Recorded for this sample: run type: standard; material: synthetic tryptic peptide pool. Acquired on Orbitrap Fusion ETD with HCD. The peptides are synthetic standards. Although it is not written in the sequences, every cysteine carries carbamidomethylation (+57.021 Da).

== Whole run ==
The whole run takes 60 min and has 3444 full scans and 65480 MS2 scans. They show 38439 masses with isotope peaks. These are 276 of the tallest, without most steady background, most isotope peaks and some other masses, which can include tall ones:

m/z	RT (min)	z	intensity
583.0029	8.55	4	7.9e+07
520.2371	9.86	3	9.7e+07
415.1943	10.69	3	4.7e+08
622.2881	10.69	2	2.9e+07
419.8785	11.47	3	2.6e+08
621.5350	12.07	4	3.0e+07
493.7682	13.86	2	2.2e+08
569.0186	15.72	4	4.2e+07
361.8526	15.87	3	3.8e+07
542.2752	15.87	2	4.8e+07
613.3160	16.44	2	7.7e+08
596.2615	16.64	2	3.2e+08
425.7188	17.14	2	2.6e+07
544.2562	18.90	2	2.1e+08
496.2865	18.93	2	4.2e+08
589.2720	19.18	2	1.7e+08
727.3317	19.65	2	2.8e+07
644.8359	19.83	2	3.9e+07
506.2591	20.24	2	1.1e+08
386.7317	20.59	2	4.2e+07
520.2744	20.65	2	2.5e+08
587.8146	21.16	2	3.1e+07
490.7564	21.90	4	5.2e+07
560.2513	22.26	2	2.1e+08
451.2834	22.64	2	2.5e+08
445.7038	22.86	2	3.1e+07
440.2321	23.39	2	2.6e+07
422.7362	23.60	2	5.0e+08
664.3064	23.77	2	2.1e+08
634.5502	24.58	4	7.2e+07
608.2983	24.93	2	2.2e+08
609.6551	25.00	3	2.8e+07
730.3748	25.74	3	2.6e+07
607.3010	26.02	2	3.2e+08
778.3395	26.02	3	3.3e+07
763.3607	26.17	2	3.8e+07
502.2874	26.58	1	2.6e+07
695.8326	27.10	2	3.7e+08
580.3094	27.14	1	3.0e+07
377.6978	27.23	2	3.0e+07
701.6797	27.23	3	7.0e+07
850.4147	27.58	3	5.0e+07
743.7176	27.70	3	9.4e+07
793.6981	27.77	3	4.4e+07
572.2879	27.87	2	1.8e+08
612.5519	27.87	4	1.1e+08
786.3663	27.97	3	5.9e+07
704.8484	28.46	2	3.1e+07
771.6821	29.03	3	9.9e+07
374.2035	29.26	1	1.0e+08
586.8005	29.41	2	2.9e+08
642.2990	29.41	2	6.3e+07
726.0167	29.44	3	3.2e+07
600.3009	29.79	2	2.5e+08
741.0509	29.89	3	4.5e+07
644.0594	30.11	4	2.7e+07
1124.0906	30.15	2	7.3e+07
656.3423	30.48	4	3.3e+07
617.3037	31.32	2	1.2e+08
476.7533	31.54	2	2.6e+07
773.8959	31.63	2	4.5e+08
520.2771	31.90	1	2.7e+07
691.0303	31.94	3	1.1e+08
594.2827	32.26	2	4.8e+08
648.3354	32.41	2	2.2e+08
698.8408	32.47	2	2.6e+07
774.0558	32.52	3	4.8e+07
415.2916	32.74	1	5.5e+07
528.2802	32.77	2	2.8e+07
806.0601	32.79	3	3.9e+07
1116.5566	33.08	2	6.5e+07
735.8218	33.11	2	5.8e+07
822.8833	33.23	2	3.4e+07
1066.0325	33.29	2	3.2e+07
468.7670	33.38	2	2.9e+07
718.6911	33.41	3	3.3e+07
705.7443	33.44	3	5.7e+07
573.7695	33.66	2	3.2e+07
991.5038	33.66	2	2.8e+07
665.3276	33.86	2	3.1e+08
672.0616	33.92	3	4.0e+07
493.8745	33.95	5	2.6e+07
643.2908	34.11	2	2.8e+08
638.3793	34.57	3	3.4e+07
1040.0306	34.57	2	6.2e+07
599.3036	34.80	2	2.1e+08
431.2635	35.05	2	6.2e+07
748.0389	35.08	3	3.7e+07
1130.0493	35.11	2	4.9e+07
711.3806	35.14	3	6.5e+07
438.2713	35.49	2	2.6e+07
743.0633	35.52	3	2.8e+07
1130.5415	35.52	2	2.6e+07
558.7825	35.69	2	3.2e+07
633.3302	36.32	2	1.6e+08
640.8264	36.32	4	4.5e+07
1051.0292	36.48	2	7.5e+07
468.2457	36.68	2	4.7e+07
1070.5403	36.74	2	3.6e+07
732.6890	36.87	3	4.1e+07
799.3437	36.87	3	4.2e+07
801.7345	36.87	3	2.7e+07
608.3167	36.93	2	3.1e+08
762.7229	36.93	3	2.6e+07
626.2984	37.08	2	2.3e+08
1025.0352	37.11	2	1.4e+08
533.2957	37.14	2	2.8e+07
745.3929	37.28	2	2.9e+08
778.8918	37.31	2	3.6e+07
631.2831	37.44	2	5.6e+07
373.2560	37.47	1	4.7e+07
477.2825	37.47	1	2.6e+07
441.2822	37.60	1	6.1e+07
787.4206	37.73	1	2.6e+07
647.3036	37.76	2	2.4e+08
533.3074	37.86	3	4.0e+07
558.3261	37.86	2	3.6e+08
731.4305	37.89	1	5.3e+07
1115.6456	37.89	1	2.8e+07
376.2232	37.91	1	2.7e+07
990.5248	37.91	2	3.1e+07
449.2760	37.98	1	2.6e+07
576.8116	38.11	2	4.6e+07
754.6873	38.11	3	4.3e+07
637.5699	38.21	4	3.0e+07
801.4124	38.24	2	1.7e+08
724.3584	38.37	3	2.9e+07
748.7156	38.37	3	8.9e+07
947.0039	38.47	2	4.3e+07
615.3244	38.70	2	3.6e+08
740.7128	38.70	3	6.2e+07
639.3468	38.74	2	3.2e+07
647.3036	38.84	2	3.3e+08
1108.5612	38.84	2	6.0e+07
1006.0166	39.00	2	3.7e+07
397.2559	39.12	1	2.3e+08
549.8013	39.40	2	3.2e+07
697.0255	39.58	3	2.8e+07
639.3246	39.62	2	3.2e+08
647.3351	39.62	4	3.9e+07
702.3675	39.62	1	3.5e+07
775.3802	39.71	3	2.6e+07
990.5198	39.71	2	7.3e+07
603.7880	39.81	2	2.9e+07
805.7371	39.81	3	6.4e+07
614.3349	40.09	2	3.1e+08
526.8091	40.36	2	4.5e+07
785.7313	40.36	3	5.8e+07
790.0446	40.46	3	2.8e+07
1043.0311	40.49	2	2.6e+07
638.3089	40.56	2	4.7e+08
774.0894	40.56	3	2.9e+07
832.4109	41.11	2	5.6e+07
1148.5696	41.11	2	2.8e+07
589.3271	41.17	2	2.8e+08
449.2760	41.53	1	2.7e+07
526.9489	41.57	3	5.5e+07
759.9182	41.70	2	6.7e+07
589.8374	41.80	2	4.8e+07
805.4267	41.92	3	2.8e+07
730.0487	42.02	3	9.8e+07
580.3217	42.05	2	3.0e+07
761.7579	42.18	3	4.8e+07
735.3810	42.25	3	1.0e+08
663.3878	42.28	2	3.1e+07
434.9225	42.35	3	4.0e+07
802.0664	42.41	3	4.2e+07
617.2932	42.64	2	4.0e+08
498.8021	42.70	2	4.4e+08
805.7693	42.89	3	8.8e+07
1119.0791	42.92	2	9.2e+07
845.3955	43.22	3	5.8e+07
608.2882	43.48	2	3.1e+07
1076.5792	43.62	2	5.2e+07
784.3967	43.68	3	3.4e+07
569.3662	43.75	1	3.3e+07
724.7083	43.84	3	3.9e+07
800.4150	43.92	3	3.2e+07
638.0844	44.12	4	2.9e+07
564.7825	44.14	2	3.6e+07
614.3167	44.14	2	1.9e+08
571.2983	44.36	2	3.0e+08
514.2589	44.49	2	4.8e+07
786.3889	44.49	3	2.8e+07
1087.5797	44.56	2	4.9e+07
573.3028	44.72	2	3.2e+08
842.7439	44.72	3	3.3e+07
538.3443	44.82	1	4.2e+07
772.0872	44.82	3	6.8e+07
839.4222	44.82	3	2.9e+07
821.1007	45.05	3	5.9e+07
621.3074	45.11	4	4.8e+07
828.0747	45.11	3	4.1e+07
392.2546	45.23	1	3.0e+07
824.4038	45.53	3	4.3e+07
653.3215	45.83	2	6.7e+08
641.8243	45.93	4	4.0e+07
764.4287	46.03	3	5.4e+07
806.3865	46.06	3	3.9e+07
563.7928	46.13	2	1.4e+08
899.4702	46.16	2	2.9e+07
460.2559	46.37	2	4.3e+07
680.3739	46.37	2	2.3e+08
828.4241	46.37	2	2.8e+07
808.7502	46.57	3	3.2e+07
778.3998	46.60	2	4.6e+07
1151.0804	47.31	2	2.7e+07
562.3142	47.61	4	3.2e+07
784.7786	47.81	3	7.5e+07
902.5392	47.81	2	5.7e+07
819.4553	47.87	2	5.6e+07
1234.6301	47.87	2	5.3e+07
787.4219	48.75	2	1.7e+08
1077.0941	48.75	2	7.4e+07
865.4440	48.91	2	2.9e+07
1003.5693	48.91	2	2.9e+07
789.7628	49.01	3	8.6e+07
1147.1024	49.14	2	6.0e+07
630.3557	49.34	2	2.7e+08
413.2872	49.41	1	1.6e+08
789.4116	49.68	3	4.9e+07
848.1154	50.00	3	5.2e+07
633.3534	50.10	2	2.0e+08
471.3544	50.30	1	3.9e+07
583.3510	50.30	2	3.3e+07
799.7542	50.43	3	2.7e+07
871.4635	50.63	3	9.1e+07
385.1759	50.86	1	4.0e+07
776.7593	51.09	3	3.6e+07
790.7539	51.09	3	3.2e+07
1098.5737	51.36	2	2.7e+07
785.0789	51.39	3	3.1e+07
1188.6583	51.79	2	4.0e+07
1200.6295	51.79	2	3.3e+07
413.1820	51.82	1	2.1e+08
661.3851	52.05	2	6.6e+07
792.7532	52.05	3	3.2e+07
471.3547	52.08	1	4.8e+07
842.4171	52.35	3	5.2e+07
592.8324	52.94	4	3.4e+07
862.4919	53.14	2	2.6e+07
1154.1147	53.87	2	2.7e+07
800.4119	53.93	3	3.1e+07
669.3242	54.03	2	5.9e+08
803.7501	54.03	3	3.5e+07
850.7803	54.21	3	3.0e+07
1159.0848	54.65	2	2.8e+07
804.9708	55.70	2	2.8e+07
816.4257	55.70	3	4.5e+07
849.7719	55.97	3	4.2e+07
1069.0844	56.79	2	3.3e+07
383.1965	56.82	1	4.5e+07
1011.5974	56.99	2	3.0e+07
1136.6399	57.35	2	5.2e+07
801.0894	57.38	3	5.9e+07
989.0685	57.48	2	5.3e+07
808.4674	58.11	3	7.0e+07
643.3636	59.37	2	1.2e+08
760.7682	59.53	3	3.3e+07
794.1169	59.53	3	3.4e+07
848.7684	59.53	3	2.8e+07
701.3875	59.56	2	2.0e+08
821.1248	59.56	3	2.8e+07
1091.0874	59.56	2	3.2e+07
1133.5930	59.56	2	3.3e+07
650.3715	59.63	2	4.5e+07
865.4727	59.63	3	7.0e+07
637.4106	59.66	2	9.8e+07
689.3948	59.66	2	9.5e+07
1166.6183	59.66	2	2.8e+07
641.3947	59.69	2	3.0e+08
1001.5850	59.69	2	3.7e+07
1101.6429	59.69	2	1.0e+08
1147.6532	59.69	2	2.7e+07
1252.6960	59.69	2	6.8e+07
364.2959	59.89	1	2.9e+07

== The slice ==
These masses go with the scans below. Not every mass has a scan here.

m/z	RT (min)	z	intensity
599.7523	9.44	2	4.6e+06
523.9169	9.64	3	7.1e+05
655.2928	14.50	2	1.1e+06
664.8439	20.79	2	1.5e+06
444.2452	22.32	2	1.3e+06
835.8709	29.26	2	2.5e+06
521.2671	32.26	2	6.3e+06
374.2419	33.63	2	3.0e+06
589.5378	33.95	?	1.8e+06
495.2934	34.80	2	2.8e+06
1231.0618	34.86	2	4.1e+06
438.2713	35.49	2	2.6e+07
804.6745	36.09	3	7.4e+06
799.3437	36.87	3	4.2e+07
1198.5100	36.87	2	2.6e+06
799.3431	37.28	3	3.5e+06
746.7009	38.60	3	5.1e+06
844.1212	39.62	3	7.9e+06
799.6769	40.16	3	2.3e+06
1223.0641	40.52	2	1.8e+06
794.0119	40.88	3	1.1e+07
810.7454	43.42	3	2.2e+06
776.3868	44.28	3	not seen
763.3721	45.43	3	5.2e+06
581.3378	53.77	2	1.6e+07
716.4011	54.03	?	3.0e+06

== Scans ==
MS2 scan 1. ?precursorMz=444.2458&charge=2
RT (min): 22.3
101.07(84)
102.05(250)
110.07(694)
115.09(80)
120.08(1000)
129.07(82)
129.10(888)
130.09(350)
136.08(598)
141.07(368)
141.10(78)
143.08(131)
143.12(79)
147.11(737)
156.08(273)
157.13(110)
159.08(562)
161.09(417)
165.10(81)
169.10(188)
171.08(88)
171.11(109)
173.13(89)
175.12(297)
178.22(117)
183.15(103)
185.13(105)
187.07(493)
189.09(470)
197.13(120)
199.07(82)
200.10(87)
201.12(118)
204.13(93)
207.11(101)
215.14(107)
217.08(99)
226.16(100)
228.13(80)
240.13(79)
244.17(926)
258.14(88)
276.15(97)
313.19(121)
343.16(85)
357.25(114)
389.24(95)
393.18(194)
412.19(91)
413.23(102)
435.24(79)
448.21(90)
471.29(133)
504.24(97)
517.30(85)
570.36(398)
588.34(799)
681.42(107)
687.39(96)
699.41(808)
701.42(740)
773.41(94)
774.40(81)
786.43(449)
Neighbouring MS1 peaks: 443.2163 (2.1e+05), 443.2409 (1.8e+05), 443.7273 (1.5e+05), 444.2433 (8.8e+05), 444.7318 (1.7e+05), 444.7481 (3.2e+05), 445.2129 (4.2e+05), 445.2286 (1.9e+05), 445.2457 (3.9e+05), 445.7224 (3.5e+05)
Peak assignments: 147.11 is y(1); 244.17 is y(2); 357.25 is y(3); 471.29 is y(4); 570.36 is y(5); 699.41 is y(6); 786.43 is y(7); 189.09 is b(2); 129.10 is y(1)-H2O; 130.09 is y(1)-NH3; 226.16 is y(2)-H2O; 171.08 is b(2)-H2O; 161.09 is a(2); 435.24 is precursor-H2O(2+); 343.16 is int. EVN; 102.05 is imm. E
Candidates:
1. TSEVNLPK | confident

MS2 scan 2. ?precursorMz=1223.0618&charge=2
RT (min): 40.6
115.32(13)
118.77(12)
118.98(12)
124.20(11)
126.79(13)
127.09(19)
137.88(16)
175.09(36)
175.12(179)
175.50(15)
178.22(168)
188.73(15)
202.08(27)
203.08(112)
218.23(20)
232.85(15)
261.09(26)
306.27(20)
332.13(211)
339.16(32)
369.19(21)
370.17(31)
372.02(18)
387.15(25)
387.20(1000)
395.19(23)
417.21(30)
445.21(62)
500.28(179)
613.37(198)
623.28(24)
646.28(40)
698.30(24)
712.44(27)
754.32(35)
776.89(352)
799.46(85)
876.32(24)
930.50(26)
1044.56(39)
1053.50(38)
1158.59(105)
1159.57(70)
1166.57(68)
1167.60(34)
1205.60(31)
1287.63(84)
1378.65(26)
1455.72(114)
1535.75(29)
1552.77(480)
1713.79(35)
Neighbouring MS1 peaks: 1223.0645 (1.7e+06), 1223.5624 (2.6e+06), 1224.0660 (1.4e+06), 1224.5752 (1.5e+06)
Peak assignments: 175.12 is y(1); 387.20 is y(3); 500.28 is y(4); 613.37 is y(5); 712.44 is y(6); 799.46 is y(7); 930.50 is y(8); 1044.56 is y(9); 1158.59 is y(10); 1287.63 is y(11); 1455.72 is y(13); 1552.77 is y(14); 776.89 is y(14)(2+); 203.08 is b(2); 332.13 is b(3); 445.21 is b(4); 646.28 is b(6); 369.19 is y(3)-H2O; 370.17 is y(3)-NH3; 1535.75 is y(14)-NH3; 876.32 is b(8)-NH3; 175.09 is a(2); 417.21 is a(4); 202.08 is int. NS; 261.09 is int. ME; 395.19 is int. PPAE; 623.28 is int. PPAENN
Candidates:
1. AMEINSSCPPAENNMSVLIPDR | confident

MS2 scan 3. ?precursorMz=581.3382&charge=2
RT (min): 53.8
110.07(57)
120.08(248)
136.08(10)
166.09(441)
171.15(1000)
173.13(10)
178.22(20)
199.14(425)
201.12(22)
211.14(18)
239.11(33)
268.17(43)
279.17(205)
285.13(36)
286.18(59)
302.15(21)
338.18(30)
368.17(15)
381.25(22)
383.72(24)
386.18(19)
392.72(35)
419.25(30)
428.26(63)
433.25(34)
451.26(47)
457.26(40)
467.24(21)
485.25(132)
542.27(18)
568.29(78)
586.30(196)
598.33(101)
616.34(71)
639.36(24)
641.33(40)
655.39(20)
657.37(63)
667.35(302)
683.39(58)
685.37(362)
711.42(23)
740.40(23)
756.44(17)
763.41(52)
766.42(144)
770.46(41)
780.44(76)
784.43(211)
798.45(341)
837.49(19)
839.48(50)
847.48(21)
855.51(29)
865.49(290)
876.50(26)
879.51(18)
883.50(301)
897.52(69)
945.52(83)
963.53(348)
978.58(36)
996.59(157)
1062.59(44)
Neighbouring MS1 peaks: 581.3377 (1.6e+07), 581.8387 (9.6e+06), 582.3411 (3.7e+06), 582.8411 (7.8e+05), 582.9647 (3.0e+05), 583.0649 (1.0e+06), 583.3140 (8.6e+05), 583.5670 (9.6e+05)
Peak assignments: 166.09 is y(1); 279.17 is y(2); 616.34 is y(5); 763.41 is y(6); 876.50 is y(7); 963.53 is y(8); 1062.59 is y(9); 199.14 is b(2); 286.18 is b(3); 683.39 is b(6); 784.43 is b(7); 392.72 is b(7)(2+); 883.50 is b(8); 996.59 is b(9); 598.33 is y(5)-H2O; 945.52 is y(8)-H2O; 268.17 is b(3)-H2O; 381.25 is b(4)-H2O; 766.42 is b(7)-H2O; 383.72 is b(7)-H2O(2+); 865.49 is b(8)-H2O; 433.25 is b(8)-H2O(2+); 978.58 is b(9)-H2O; 171.15 is a(2); 655.39 is a(6); 756.44 is a(7); 855.51 is a(8); 173.13 is int. SL-CO; 201.12 is int. SL; 239.11 is int. HT; 285.13 is int. FH; 338.18 is int. HTV; 368.17 is int. FHT-H2O; 386.18 is int. FHT; 451.26 is int. HTVI; 485.25 is int. SLFH; 110.07 is imm. H; 120.08 is imm. F
Candidates:
1. VVSLFHTVIF | confident

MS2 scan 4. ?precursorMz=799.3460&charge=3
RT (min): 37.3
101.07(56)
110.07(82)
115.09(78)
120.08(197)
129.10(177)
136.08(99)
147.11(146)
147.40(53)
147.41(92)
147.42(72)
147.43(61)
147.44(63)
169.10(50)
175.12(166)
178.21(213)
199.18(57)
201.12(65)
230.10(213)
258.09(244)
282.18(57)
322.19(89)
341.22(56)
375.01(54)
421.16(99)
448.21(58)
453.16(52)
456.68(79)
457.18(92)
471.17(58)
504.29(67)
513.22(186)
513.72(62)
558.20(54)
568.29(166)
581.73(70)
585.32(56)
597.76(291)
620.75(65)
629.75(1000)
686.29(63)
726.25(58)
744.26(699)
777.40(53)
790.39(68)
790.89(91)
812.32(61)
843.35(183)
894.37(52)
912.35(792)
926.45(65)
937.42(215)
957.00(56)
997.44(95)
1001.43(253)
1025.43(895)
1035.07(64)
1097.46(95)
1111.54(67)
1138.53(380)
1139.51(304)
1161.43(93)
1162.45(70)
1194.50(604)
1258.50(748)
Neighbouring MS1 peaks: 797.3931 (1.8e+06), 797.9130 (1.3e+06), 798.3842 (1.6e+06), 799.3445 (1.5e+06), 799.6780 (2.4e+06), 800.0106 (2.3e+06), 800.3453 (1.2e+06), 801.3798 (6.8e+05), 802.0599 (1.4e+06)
Peak assignments: 175.12 is y(1); 322.19 is y(2); 568.29 is y(4); 843.35 is y(6); 1001.43 is y(8); 1161.43 is y(9); 1258.50 is y(10); 629.75 is y(10)(2+); 686.29 is y(11)(2+); 471.17 is b(4); 558.20 is b(5); 744.26 is b(7); 421.16 is b(8)(2+); 912.35 is b(9); 456.68 is b(9)(2+); 1025.43 is b(10); 513.22 is b(10)(2+); 1138.53 is b(11); 504.29 is y(4)-CH4SO; 937.42 is y(8)-CH4SO; 1097.46 is y(9)-CH4SO; 1194.50 is y(10)-CH4SO; 597.76 is y(10)-CH4SO(2+); 620.75 is y(10)-H2O(2+); 453.16 is b(4)-H2O; 726.25 is b(7)-H2O; 997.44 is a(10); 169.10 is int. PA; 230.10 is int. PC-CO; 258.09 is int. PC; 282.18 is int. PAL; 110.07 is imm. H; 120.08 is imm. F; 457.18 is b(9)(2+) iso1; 513.72 is b(10)(2+) iso1; 1139.51 is b(11) iso1; 1162.45 is y(9) iso1
Candidates:
1. MDSHSGEPALLPCGTCDM(ox)VFR | confident

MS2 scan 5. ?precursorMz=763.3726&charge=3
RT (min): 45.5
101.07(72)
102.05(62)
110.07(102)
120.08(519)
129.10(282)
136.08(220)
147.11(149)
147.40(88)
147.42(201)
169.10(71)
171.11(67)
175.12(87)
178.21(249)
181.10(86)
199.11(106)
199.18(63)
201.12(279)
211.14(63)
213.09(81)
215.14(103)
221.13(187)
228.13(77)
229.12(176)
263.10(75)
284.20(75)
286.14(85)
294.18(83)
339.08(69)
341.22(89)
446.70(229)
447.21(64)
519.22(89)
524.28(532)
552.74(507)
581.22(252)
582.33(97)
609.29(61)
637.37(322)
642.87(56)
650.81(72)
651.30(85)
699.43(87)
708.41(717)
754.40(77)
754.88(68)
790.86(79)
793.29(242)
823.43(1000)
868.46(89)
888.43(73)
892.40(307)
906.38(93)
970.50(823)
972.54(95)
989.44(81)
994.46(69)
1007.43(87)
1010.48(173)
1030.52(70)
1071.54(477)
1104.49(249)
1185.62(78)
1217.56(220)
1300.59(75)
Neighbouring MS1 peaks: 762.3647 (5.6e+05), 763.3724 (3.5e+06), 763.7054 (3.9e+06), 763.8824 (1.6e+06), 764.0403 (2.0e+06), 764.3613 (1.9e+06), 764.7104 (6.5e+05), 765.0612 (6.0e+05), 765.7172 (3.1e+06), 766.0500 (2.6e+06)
Peak assignments: 175.12 is y(1); 524.28 is y(4); 637.37 is y(5); 708.41 is y(6); 823.43 is y(7); 970.50 is y(8); 1071.54 is y(9); 199.11 is b(2); 892.40 is b(8); 446.70 is b(8)(2+); 989.44 is b(9); 1104.49 is b(10); 552.74 is b(10)(2+); 1217.56 is b(11); 609.29 is b(11)(2+); 790.86 is b(14)(2+); 181.10 is b(2)-H2O; 294.18 is b(3)-H2O; 1300.59 is b(12)-H2O; 650.81 is b(12)-H2O(2+); 171.11 is a(2); 284.20 is a(3); 201.12 is int. DL-CO; 211.14 is int. IP; 213.09 is int. DP; 215.14 is int. TI; 229.12 is int. DL; 263.10 is int. FD; 581.22 is int. PHACD; 110.07 is imm. H; 120.08 is imm. F; 651.30 is b(12)-H2O(2+) iso1
Candidates:
1. PTIPHACDPDLTFDAITTFR | confident

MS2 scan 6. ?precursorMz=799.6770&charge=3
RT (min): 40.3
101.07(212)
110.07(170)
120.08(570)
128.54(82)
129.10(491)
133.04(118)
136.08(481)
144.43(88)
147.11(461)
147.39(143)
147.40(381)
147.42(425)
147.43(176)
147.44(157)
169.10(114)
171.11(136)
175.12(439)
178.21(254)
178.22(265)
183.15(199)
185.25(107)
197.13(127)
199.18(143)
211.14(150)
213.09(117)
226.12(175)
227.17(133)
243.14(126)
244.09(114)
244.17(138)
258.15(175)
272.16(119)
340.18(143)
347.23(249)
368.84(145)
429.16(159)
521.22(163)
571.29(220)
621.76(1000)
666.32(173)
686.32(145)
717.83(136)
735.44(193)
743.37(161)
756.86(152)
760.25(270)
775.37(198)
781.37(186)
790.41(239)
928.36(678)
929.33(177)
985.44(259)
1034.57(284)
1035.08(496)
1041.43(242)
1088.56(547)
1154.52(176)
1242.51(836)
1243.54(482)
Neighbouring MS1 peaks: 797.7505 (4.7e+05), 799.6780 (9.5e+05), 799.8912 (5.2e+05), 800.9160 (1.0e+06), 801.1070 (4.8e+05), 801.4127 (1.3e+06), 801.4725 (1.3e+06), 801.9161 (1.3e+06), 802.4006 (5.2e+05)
Peak assignments: 175.12 is y(1); 985.44 is y(8); 1242.51 is y(10); 621.76 is y(10)(2+); 244.09 is b(4)(2+); 760.25 is b(7); 429.16 is b(8)(2+); 928.36 is b(9); 1041.43 is b(10); 521.22 is b(10)(2+); 1154.52 is b(11); 110.07 is imm. H; 120.08 is imm. F; 133.04 is imm. C(cam); 1243.54 is y(10) iso1
Candidates:
1. M(ox)DSHSGEPALLPCGTCDMVFR with an M+1 precursor | probable

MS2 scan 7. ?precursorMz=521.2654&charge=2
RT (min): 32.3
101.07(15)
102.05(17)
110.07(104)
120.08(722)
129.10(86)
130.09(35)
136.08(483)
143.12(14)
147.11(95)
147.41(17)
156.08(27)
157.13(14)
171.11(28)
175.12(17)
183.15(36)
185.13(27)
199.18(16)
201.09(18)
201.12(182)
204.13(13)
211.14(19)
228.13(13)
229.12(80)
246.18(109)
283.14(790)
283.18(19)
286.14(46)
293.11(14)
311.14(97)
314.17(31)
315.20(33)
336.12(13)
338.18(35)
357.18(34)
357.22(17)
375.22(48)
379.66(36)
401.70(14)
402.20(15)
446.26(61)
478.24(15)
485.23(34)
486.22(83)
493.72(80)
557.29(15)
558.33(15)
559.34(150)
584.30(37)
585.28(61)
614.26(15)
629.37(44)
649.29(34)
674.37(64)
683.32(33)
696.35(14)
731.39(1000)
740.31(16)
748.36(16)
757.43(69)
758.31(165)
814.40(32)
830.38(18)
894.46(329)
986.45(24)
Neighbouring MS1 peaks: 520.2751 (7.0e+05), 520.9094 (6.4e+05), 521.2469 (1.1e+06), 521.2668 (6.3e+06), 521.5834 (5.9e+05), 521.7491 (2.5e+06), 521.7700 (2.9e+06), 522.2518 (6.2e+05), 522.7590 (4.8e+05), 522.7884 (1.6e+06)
Peak assignments: 147.11 is y(1); 246.18 is y(2); 375.22 is y(3); 446.26 is y(4); 559.34 is y(5); 674.37 is y(6); 731.39 is y(7); 894.46 is y(8); 311.14 is b(2); 129.10 is y(1)-H2O; 130.09 is y(1)-NH3; 357.22 is y(3)-H2O; 649.29 is b(6)-H2O; 283.14 is a(2); 157.13 is int. LA-CO; 185.13 is int. LA; 201.09 is int. AE; 201.12 is int. DL-CO; 229.12 is int. DL; 286.14 is int. GDL; 314.17 is int. LAE; 336.12 is int. YGD; 357.18 is int. GDLA; 102.05 is imm. E; 120.08 is imm. F; 136.08 is imm. Y
Candidates:
1. FYGDLAEVK | confident

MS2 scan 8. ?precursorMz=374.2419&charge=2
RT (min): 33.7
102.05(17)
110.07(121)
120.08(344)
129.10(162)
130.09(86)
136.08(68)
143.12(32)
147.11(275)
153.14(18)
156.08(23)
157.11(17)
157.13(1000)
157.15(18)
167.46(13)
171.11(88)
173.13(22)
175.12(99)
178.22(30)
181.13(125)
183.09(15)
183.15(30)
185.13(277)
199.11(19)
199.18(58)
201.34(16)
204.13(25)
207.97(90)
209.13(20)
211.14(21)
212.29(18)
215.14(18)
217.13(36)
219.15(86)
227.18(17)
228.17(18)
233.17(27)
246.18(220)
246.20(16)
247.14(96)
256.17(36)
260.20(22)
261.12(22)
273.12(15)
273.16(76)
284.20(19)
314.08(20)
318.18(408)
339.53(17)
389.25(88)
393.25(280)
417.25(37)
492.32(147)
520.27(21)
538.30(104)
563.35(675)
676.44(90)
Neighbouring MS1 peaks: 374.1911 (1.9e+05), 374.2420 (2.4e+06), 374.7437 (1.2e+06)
Peak assignments: 147.11 is y(1); 246.18 is y(2); 393.25 is y(3); 492.32 is y(4); 563.35 is y(5); 676.44 is y(6); 185.13 is b(2); 256.17 is b(3); 129.10 is y(1)-H2O; 130.09 is y(1)-NH3; 157.13 is a(2); 228.17 is a(3); 143.12 is int. AV-CO; 171.11 is int. AV; 219.15 is int. VF-CO; 247.14 is int. VF; 284.20 is int. LAV; 318.18 is int. AVF; 417.25 is int. AVFV; 120.08 is imm. F
Candidates:
1. ALAVFVK | confident

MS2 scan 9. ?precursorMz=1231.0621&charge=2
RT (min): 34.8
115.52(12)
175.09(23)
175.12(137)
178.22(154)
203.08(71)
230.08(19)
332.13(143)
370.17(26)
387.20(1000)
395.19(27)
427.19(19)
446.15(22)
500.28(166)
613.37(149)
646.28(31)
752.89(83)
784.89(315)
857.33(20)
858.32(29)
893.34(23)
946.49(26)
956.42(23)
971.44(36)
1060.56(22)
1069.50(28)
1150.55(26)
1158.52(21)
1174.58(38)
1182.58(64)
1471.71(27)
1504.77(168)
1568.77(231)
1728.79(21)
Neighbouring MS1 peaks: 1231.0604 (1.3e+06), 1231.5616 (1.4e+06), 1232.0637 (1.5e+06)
Against scan 2, the neutral mass is about 16.00 Da heavier. The peaks in common include scan 2's b(2), b(3), b(6), y(1), y(3), y(4) and y(5). Shifted by that mass: scan 2's y(8) to 946.49, y(9) to 1060.56, y(10) to 1174.58, y(13) to 1471.71, y(14) to 1568.77.
Peak assignments: 175.12 is y(1); 387.20 is y(3); 500.28 is y(4); 613.37 is y(5); 946.49 is y(8); 1060.56 is y(9); 1174.58 is y(10); 1471.71 is y(13); 1568.77 is y(14); 784.89 is y(14)(2+); 1728.79 is y(15); 203.08 is b(2); 332.13 is b(3); 646.28 is b(6); 893.34 is b(8); 370.17 is y(3)-NH3; 1504.77 is y(14)-CH4SO; 752.89 is y(14)-CH4SO(2+); 427.19 is b(4)-H2O; 175.09 is a(2); 395.19 is int. PPAE
Candidates:
1. AMEINSSCPPAENNM(ox)SVLIPDR | confident

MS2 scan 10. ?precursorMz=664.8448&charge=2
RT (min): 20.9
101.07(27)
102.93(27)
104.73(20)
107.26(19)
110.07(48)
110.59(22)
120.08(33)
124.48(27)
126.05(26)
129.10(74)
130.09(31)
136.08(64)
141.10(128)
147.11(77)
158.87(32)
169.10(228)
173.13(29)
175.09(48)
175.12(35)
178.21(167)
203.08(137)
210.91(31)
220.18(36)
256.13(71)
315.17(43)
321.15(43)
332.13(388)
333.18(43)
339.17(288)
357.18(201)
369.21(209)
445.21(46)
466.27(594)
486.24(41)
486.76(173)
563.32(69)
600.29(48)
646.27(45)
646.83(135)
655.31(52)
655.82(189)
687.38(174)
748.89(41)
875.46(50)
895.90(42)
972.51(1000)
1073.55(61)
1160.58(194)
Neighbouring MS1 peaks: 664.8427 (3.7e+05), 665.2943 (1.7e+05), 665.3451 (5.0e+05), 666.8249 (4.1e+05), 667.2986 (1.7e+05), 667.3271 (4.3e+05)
Peak assignments: 175.12 is y(1); 687.38 is y(7); 875.46 is y(9); 972.51 is y(10); 486.76 is y(10)(2+); 1073.55 is y(11); 1160.58 is y(12); 169.10 is b(2); 256.13 is b(3); 357.18 is b(4); 339.17 is b(4)-H2O; 141.10 is a(2); 369.21 is int. PSAL
Candidates:
1. PASTPTSPSALGSR | probable

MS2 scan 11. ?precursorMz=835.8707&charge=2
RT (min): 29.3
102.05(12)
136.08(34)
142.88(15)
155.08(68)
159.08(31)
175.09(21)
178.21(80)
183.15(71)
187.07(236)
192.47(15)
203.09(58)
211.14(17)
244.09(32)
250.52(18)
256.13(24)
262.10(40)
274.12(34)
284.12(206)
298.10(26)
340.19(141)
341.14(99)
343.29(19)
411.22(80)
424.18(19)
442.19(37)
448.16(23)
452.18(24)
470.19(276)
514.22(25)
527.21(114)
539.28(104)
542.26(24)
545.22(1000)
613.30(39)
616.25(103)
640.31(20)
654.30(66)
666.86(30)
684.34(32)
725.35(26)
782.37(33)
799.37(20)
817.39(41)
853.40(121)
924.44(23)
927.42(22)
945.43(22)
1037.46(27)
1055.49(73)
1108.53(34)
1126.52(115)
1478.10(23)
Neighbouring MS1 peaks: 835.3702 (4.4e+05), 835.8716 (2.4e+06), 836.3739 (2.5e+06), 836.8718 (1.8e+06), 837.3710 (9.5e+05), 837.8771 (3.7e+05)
Peak assignments: 262.10 is y(3); 448.16 is y(5); 545.22 is y(6); 616.25 is y(7); 203.09 is b(2); 274.12 is b(3); 613.30 is b(6); 684.34 is b(7); 927.42 is b(9); 1055.49 is b(10); 1126.52 is b(11); 187.07 is y(2)-H2O; 244.09 is y(3)-H2O; 527.21 is y(6)-H2O; 1037.46 is b(10)-H2O; 1108.53 is b(11)-H2O; 175.09 is a(2); 155.08 is int. PG; 183.15 is int. PL-CO; 211.14 is int. PL; 284.12 is int. PGE; 340.19 is int. PLE; 341.14 is int. PGEG; 411.22 is int. APLE; 470.19 is int. PGEGE; 539.28 is int. PLEAQ; 654.30 is int. PLEAQD; 102.05 is imm. E
Candidates:
1. MAAPLEAQDQAPGEGEG | confident

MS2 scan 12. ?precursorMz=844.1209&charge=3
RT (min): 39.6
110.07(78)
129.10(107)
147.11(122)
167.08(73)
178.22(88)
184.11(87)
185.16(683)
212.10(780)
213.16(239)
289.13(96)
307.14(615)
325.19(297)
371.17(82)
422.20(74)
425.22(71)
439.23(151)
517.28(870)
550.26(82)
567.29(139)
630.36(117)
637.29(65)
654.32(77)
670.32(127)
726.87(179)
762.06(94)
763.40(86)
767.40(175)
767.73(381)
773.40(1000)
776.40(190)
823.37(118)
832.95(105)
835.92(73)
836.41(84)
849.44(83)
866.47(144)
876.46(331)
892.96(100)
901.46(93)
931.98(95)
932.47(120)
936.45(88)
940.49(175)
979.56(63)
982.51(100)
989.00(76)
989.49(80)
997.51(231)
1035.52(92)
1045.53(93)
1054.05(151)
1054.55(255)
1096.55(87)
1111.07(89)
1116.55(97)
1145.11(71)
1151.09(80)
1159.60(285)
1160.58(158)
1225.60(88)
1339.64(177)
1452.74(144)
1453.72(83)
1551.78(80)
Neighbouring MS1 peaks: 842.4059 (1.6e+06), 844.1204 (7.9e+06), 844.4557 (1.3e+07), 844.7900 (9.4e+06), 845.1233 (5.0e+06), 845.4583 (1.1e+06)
Peak assignments: 147.11 is y(1); 307.14 is y(2); 517.28 is y(4); 630.36 is y(5); 982.51 is y(8); 1096.55 is y(9); 1225.60 is y(10); 1339.64 is y(11); 670.32 is y(11)(2+); 1452.74 is y(12); 726.87 is y(12)(2+); 1551.78 is y(13); 776.40 is y(13)(2+); 832.95 is y(14)(2+); 876.46 is y(15)(2+); 940.49 is y(16)(2+); 997.51 is y(17)(2+); 1054.05 is y(18)(2+); 1111.07 is y(19)(2+); 1159.60 is y(20)(2+); 773.40 is y(20)(3+); 213.16 is b(2); 866.47 is b(8); 979.56 is b(9); 129.10 is y(1)-H2O; 289.13 is y(2)-H2O; 767.40 is y(13)-H2O(2+); 931.98 is y(16)-NH3(2+); 989.00 is y(17)-NH3(2+); 1045.53 is y(18)-NH3(2+); 1151.09 is y(20)-NH3(2+); 849.44 is b(8)-NH3; 185.16 is a(2); 184.11 is int. PN-CO; 212.10 is int. PN; 325.19 is int. PNL; 371.17 is int. PIC; 439.23 is int. PNLN; 567.29 is int. PNLNQ; 654.32 is int. PNLNQS; 110.07 is imm. H; 932.47 is y(16)-NH3(2+) iso1; 989.49 is y(17)-NH3(2+) iso1; 1054.55 is y(18)(2+) iso1; 1453.72 is y(12) iso1
Candidates:
1. IVPNLNQSLVINENHSQLPICK | confident

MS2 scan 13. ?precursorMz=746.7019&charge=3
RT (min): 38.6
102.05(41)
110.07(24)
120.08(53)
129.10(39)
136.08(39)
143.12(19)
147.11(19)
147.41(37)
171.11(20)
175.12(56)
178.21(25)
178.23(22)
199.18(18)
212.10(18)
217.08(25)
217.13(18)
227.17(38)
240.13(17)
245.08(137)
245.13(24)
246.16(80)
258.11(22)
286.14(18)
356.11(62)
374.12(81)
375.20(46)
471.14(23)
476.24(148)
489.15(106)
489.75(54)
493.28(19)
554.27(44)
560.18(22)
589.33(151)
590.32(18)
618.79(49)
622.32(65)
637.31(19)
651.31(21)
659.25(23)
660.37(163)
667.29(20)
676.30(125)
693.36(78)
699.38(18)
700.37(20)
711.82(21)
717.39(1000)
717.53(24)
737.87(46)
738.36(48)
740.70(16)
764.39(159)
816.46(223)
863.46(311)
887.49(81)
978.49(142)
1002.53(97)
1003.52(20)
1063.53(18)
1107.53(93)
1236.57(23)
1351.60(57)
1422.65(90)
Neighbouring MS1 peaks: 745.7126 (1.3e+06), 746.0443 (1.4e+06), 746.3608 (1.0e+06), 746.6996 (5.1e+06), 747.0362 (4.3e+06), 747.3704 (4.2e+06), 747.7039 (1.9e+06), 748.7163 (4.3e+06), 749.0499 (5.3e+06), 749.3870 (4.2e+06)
Peak assignments: 175.12 is y(1); 246.16 is y(2); 375.20 is y(3); 476.24 is y(4); 589.33 is y(5); 660.37 is y(6); 717.39 is y(7); 816.46 is y(8); 887.49 is y(9); 1002.53 is y(10); 227.17 is b(2); 493.28 is b(4); 622.32 is b(5); 693.36 is b(6); 764.39 is b(7); 863.46 is b(8); 978.49 is b(9); 489.75 is b(9)(2+); 1107.53 is b(10); 554.27 is b(10)(2+); 1236.57 is b(11); 618.79 is b(11)(2+); 1351.60 is b(12); 676.30 is b(12)(2+); 1422.65 is b(13); 711.82 is b(13)(2+); 699.38 is y(7)-H2O; 700.37 is y(7)-NH3; 667.29 is b(12)-H2O(2+); 199.18 is a(2); 740.70 is precursor-H2O(3+); 143.12 is int. AV-CO; 171.11 is int. AV; 217.08 is int. DE-CO; 245.08 is int. DE; 286.14 is int. AVD; 356.11 is int. DEE-H2O; 374.12 is int. DEE; 489.15 is int. DEED; 102.05 is imm. E; 110.07 is imm. H; 590.32 is y(5) iso1; 1003.52 is y(10) iso1
Candidates:
1. LLEHEAAVDEEDAVGALTEAR | confident

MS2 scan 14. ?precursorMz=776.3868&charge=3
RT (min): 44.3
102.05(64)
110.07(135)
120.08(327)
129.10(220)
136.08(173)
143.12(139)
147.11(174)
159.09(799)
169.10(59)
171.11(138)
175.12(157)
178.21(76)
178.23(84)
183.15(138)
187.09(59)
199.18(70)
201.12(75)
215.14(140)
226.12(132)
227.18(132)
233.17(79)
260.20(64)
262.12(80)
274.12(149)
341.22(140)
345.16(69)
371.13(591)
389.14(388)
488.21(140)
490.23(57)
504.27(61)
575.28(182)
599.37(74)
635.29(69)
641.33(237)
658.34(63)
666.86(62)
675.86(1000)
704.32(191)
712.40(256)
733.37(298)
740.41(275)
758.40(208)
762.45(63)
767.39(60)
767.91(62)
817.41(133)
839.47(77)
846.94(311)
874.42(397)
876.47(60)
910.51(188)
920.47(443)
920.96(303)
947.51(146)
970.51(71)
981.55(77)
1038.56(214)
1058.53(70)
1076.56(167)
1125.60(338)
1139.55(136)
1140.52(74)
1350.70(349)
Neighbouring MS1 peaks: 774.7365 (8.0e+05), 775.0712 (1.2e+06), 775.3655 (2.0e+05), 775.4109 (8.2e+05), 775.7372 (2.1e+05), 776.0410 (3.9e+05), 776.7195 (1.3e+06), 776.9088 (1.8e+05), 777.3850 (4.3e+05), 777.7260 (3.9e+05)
Peak assignments: 175.12 is y(1); 504.27 is y(4); 641.33 is y(5); 740.41 is y(6); 839.47 is y(7); 910.51 is y(8); 981.55 is y(9); 1038.56 is y(10); 1125.60 is y(11); 1350.70 is y(13); 675.86 is y(13)(2+); 733.37 is y(14)(2+); 846.94 is y(17)(2+); 920.47 is y(18)(2+); 389.14 is b(3); 488.21 is b(4); 666.86 is y(13)-H2O(2+); 371.13 is b(3)-H2O; 143.12 is int. GI-CO; 171.11 is int. GI; 201.12 is int. TV; 226.12 is int. PQ; 262.12 is int. FGG; 274.12 is int. SW; 341.22 is int. AAVV; 102.05 is imm. E; 110.07 is imm. H; 120.08 is imm. F; 159.09 is imm. W; 920.96 is y(18)(2+) iso1
Candidates:
1. DSWVFGGIDPQSGAAVVHETVR | confident

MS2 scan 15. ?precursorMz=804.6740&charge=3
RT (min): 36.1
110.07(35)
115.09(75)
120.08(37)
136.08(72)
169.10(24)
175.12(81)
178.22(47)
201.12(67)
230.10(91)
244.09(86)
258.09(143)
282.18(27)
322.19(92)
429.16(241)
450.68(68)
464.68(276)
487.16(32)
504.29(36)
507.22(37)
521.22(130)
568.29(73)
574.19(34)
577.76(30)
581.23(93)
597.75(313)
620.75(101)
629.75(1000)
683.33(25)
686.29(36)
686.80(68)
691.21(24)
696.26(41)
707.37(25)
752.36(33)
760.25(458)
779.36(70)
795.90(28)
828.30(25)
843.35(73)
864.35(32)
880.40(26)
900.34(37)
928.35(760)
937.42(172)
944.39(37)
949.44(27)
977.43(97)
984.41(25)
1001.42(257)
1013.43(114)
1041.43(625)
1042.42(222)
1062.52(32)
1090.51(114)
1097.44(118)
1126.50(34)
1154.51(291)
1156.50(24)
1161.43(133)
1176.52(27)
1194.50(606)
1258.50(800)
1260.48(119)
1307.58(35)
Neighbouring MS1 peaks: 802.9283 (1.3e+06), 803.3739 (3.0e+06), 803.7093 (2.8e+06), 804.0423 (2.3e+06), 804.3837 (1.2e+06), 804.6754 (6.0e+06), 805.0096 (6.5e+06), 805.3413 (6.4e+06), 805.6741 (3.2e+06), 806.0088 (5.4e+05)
Relative to scan 4, this peptide measures about 15.98 Da heavier. The peaks in common include scan 4's y(2), y(4), y(6), y(8), y(9), y(10), y(10)(2+) and y(11)(2+). Shifted by that mass, divided by the ion's charge: that scan's b(4) to 487.16, b(5) to 574.19, b(7) to 760.25, b(8)(2+) to 429.16, b(9) to 928.35.
Peak assignments: 175.12 is y(1); 322.19 is y(2); 568.29 is y(4); 683.33 is y(5); 843.35 is y(6); 944.39 is y(7); 1001.42 is y(8); 1161.43 is y(9); 581.23 is y(9)(2+); 1258.50 is y(10); 629.75 is y(10)(2+); 686.29 is y(11)(2+); 487.16 is b(4); 574.19 is b(5); 760.25 is b(7); 429.16 is b(8)(2+); 928.35 is b(9); 464.68 is b(9)(2+); 1041.43 is b(10); 521.22 is b(10)(2+); 1154.51 is b(11); 577.76 is b(11)(2+); 504.29 is y(4)-CH4SO; 880.40 is y(7)-CH4SO; 937.42 is y(8)-CH4SO; 1097.44 is y(9)-CH4SO; 1194.50 is y(10)-CH4SO; 597.75 is y(10)-CH4SO(2+); 620.75 is y(10)-H2O(2+); 1307.58 is y(11)-CH4SO; 696.26 is b(7)-CH4SO; 864.35 is b(9)-CH4SO; 977.43 is b(10)-CH4SO; 1090.51 is b(11)-CH4SO; 900.34 is a(9); 1013.43 is a(10); 1126.50 is a(11); 169.10 is int. PA; 230.10 is int. PC-CO; 258.09 is int. PC; 282.18 is int. PAL; 691.21 is int. PCGTCD; 110.07 is imm. H; 120.08 is imm. F
Candidates:
1. M(ox)DSHSGEPALLPCGTCDM(ox)VFR | confident

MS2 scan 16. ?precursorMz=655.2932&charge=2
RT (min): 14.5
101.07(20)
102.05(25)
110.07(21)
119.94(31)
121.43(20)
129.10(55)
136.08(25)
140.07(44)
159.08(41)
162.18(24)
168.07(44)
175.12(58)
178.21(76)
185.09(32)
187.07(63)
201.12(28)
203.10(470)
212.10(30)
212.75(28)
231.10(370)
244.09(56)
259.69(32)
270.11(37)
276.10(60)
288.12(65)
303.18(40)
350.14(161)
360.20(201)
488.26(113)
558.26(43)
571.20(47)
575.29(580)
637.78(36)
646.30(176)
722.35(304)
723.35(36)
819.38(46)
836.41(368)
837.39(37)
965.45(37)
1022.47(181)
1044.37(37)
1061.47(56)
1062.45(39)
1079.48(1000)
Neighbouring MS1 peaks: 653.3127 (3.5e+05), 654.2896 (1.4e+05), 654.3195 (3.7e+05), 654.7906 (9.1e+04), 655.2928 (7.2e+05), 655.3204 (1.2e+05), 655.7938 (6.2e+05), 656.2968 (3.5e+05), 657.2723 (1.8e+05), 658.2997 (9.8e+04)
Peak assignments: 175.12 is y(1); 303.18 is y(2); 360.20 is y(3); 488.26 is y(4); 575.29 is y(5); 722.35 is y(6); 836.41 is y(7); 965.45 is y(8); 1022.47 is y(9); 1079.48 is y(10); 231.10 is b(2); 288.12 is b(3); 558.26 is y(5)-NH3; 819.38 is y(7)-NH3; 1061.47 is y(10)-H2O; 1062.45 is y(10)-NH3; 270.11 is b(3)-H2O; 571.20 is b(6)-NH3; 203.10 is a(2); 646.30 is precursor-H2O(2+); 159.08 is int. EG-CO; 187.07 is int. EG; 244.09 is int. EN; 101.07 is imm. Q; 102.05 is imm. E; 723.35 is y(6) iso1; 837.39 is y(7) iso1
Candidates:
1. TEGGENFSQGQR | confident

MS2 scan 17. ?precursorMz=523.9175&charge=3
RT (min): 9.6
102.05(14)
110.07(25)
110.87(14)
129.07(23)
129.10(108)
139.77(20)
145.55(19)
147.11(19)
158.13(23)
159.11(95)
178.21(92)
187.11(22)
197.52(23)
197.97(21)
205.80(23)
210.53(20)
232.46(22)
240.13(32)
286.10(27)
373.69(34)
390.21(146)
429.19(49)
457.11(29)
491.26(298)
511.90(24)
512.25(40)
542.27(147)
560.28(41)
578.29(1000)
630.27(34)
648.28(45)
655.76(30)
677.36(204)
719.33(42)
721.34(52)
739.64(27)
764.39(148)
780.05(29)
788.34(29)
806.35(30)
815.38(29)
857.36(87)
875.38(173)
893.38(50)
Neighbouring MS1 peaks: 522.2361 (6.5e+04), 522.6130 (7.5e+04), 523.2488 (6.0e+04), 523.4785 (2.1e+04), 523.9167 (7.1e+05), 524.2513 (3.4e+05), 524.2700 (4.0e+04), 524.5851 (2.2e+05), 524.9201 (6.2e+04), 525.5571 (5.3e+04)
Peak assignments: 390.21 is y(3); 491.26 is y(4); 578.29 is y(5); 677.36 is y(6); 764.39 is y(7); 648.28 is b(6); 719.33 is b(7); 806.35 is b(8); 893.38 is b(9); 560.28 is y(5)-H2O; 373.69 is y(7)-H2O(2+); 240.13 is b(2)-H2O; 630.27 is b(6)-H2O; 788.34 is b(8)-H2O; 875.38 is b(9)-H2O; 102.05 is a(1); 159.11 is int. SV-CO; 187.11 is int. SV
Candidates:
1. EKSTSDASSVSTSQR | confident

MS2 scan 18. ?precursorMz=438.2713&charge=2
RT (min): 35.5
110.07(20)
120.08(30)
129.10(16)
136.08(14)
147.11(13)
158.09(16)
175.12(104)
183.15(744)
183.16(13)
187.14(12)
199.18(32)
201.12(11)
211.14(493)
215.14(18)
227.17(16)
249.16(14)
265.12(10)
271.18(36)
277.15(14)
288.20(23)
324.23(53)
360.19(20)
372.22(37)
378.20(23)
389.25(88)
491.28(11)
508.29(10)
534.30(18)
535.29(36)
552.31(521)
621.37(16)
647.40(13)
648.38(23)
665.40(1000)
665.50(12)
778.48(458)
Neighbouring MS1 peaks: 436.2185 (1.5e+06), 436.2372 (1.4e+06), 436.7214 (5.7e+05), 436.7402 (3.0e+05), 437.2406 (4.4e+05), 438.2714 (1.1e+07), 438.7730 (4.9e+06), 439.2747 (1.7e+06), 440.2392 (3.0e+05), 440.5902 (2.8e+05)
Peak assignments: 175.12 is y(1); 288.20 is y(2); 389.25 is y(3); 552.31 is y(4); 665.40 is y(5); 778.48 is y(6); 211.14 is b(2); 324.23 is b(3); 158.09 is y(1)-NH3; 271.18 is y(2)-NH3; 372.22 is y(3)-NH3; 534.30 is y(4)-H2O; 535.29 is y(4)-NH3; 183.15 is a(2); 187.14 is int. TL-CO; 199.18 is int. LI-CO; 215.14 is int. TL; 227.17 is int. LI; 249.16 is int. IY-CO; 265.12 is int. YT; 277.15 is int. IY; 360.19 is int. IYT-H2O; 378.20 is int. IYT; 491.28 is int. LIYT; 136.08 is imm. Y
Candidates:
1. PLIYTLR | possible
2. PIIYTLR | possible
The sequence fits with Ile and with Leu.

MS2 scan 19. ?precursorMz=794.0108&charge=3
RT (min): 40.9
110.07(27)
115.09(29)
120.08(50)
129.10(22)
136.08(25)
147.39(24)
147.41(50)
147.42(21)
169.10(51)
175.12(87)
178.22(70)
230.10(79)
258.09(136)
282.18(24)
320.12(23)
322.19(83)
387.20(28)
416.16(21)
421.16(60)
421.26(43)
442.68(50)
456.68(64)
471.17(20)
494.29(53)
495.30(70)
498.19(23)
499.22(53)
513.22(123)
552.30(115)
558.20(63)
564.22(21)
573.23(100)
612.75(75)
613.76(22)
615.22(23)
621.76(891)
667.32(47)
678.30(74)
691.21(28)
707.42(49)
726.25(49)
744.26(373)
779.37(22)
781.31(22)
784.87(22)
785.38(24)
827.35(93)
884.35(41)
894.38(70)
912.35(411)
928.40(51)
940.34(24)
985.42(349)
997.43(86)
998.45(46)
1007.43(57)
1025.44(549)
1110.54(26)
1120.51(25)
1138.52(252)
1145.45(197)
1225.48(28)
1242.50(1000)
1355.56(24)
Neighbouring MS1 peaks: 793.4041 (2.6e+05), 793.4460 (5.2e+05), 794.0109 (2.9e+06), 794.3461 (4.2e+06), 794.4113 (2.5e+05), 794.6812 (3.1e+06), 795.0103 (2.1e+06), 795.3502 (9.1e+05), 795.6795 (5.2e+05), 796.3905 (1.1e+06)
Compared with scan 4, this peptide measures about 16.01 Da lighter. The peaks in common include that scan's b(8)(2+), b(9), b(9)(2+), b(10), b(10)(2+), b(11), y(1) and y(2). Shifted by that mass, divided by the ion's charge: scan 4's y(6) to 827.35, y(8) to 985.42, y(9) to 1145.45, y(10) to 1242.50, y(10)(2+) to 621.76.
Peak assignments: 175.12 is y(1); 322.19 is y(2); 421.26 is y(3); 552.30 is y(4); 667.32 is y(5); 827.35 is y(6); 928.40 is y(7); 985.42 is y(8); 1145.45 is y(9); 573.23 is y(9)(2+); 1242.50 is y(10); 621.76 is y(10)(2+); 678.30 is y(11)(2+); 471.17 is b(4); 558.20 is b(5); 615.22 is b(6); 744.26 is b(7); 421.16 is b(8)(2+); 912.35 is b(9); 456.68 is b(9)(2+); 1025.44 is b(10); 513.22 is b(10)(2+); 1138.52 is b(11); 564.22 is y(9)-H2O(2+); 1225.48 is y(10)-NH3; 612.75 is y(10)-H2O(2+); 726.25 is b(7)-H2O; 1007.43 is b(10)-H2O; 1120.51 is b(11)-H2O; 884.35 is a(9); 997.43 is a(10); 169.10 is int. PA; 230.10 is int. PC-CO; 258.09 is int. PC; 282.18 is int. PAL; 416.16 is int. PCGT; 691.21 is int. PCGTCD; 110.07 is imm. H; 120.08 is imm. F; 998.45 is a(10) iso1
Candidates:
1. MDSHSGEPALLPCGTCDMVFR | confident

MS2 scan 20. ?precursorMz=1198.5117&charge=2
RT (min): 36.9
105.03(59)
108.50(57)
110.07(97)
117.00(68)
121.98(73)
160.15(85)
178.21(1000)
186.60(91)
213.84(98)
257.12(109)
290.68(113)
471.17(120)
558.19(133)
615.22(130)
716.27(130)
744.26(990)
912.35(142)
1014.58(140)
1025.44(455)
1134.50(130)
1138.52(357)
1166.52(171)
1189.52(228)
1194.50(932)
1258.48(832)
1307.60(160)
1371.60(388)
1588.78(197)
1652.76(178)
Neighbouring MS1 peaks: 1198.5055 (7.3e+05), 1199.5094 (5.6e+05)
Same neutral mass as scan 4, in a different charge state and at about the same time. The peaks in common include scan 4's b(4), b(5), b(7), b(9), b(10), b(11) and y(10).
Peak assignments: 1258.48 is y(10); 1371.60 is y(11); 1652.76 is y(14); 471.17 is b(4); 558.19 is b(5); 615.22 is b(6); 744.26 is b(7); 912.35 is b(9); 1025.44 is b(10); 1138.52 is b(11); 1194.50 is y(10)-CH4SO; 1307.60 is y(11)-CH4SO; 1588.78 is y(14)-CH4SO; 716.27 is a(7); 1166.52 is precursor-CH4SO(2+); 1189.52 is precursor-H2O(2+); 110.07 is imm. H
Candidates:
1. MDSHSGEPALLPCGTCDM(ox)VFR | probable

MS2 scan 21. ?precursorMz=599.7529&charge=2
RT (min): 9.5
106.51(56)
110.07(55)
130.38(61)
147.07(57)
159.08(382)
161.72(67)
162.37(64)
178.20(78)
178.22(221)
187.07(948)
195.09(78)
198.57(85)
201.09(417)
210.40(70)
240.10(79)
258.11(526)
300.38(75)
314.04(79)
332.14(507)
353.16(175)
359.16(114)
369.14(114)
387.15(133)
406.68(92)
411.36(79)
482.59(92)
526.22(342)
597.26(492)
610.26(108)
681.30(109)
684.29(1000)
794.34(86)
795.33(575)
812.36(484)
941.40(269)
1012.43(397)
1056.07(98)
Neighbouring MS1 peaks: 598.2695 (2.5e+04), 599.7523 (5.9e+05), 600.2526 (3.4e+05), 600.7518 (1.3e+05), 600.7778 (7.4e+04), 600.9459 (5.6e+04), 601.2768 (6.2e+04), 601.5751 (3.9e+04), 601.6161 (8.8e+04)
Peak assignments: 332.14 is y(3); 526.22 is y(5); 597.26 is y(6); 684.29 is y(7); 812.36 is y(8); 406.68 is y(8)(2+); 941.40 is y(9); 1012.43 is y(10); 187.07 is b(2); 258.11 is b(3); 387.15 is b(4); 794.34 is y(8)-H2O; 795.33 is y(8)-NH3; 240.10 is b(3)-H2O; 369.14 is b(4)-H2O; 159.08 is a(2); 359.16 is a(4); 195.09 is int. GH; 201.09 is int. EA; 353.16 is int. SAGH; 110.07 is imm. H
Candidates:
1. GEAEQSAGHPSE | confident

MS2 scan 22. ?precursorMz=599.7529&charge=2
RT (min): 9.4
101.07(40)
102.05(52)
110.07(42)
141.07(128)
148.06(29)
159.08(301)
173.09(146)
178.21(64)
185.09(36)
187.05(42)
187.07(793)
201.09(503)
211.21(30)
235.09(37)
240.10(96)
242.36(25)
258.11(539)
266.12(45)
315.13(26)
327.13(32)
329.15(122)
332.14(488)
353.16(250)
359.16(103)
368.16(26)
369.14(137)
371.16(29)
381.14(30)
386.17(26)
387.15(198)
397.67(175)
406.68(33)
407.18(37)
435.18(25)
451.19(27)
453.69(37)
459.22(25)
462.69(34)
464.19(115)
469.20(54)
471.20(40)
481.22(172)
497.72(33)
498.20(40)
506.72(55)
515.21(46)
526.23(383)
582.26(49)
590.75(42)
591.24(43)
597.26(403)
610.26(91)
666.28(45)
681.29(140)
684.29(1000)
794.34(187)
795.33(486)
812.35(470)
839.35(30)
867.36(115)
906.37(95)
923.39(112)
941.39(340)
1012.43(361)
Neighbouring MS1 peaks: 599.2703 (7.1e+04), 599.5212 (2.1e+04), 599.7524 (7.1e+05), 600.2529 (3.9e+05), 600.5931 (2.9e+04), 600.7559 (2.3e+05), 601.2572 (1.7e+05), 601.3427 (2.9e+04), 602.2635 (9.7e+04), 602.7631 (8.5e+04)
The same precursor as scan 21 and at about the same time. The peaks in common include that scan's y(3), y(5), y(6), y(7), y(8), y(8)(2+), y(9) and y(10).
Peak assignments: 148.06 is y(1); 235.09 is y(2); 332.14 is y(3); 469.20 is y(4); 526.23 is y(5); 597.26 is y(6); 684.29 is y(7); 812.35 is y(8); 406.68 is y(8)(2+); 941.39 is y(9); 471.20 is y(9)(2+); 1012.43 is y(10); 506.72 is y(10)(2+); 187.07 is b(2); 258.11 is b(3); 387.15 is b(4); 515.21 is b(5); 867.36 is b(9); 451.19 is y(4)-H2O; 666.28 is y(7)-H2O; 794.34 is y(8)-H2O; 795.33 is y(8)-NH3; 397.67 is y(8)-H2O(2+); 923.39 is y(9)-H2O; 462.69 is y(9)-NH3(2+); 497.72 is y(10)-H2O(2+); 240.10 is b(3)-H2O; 369.14 is b(4)-H2O; 159.08 is a(2); 359.16 is a(4); 590.75 is precursor-H2O(2+); 591.24 is precursor-NH3(2+); 173.09 is int. EA-CO; 185.09 is int. PS; 201.09 is int. EA; 266.12 is int. AGH; 329.15 is int. AEQ; 353.16 is int. SAGH; 101.07 is imm. Q; 102.05 is imm. E; 110.07 is imm. H
Candidates:
1. GEAEQSAGHPSE | confident

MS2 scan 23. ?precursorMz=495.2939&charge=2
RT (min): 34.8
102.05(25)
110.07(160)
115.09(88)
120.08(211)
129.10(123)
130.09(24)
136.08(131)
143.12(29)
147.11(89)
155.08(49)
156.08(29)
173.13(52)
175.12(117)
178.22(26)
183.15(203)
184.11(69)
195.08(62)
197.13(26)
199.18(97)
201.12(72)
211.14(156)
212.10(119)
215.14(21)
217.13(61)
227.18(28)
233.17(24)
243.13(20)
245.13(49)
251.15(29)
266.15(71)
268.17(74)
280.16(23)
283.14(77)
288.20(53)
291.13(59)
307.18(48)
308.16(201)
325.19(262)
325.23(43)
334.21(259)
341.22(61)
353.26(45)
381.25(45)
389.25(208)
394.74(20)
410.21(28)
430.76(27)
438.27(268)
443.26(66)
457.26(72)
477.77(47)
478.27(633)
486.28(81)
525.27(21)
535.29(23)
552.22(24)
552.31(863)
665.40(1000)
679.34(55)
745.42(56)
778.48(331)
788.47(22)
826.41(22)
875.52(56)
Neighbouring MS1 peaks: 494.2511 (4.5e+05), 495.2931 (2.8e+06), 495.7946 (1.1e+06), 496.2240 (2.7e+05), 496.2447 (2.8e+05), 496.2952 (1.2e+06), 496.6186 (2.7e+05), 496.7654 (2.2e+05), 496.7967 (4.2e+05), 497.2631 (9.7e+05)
Peak assignments: 175.12 is y(1); 288.20 is y(2); 389.25 is y(3); 552.31 is y(4); 665.40 is y(5); 778.48 is y(6); 212.10 is b(2); 325.19 is b(3); 438.27 is b(4); 535.29 is y(4)-NH3; 195.08 is b(2)-NH3; 307.18 is b(3)-H2O; 308.16 is b(3)-NH3; 184.11 is a(2); 486.28 is precursor-H2O(2+); 183.15 is int. PL-CO; 197.13 is int. TL-H2O; 199.18 is int. LI-CO; 211.14 is int. PL; 215.14 is int. TL; 227.18 is int. LI; 136.08 is imm. Y
Candidates:
1. NPLIYTLR | possible
2. NPIIYTLR | possible
The sequence fits with Ile and with Leu.

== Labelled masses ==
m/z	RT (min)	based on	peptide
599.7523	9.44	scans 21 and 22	GEAEQSAGHPSE
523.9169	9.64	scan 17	EKSTSDASSVSTSQR
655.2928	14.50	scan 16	TEGGENFSQGQR
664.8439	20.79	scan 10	PASTPTSPSALGSR
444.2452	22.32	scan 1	TSEVNLPK
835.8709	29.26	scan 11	MAAPLEAQDQAPGEGEG
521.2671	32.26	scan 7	FYGDLAEVK
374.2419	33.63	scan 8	ALAVFVK
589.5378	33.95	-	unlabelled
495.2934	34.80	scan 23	NPLIYTLR (I or L uncertain)
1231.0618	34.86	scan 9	AMEINSSCPPAENNM(ox)SVLIPDR
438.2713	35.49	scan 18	PLIYTLR (I or L uncertain)
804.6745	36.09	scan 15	M(ox)DSHSGEPALLPCGTCDM(ox)VFR
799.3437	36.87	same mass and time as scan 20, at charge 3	MDSHSGEPALLPCGTCDM(ox)VFR
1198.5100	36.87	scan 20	MDSHSGEPALLPCGTCDM(ox)VFR
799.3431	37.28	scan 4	MDSHSGEPALLPCGTCDM(ox)VFR
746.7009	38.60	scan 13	LLEHEAAVDEEDAVGALTEAR
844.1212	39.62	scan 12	IVPNLNQSLVINENHSQLPICK
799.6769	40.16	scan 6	M(ox)DSHSGEPALLPCGTCDMVFR with an M+1 precursor
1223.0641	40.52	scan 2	AMEINSSCPPAENNMSVLIPDR
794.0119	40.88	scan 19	MDSHSGEPALLPCGTCDMVFR
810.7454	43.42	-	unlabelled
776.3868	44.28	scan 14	DSWVFGGIDPQSGAAVVHETVR
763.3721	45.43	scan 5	PTIPHACDPDLTFDAITTFR
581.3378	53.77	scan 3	VVSLFHTVIF
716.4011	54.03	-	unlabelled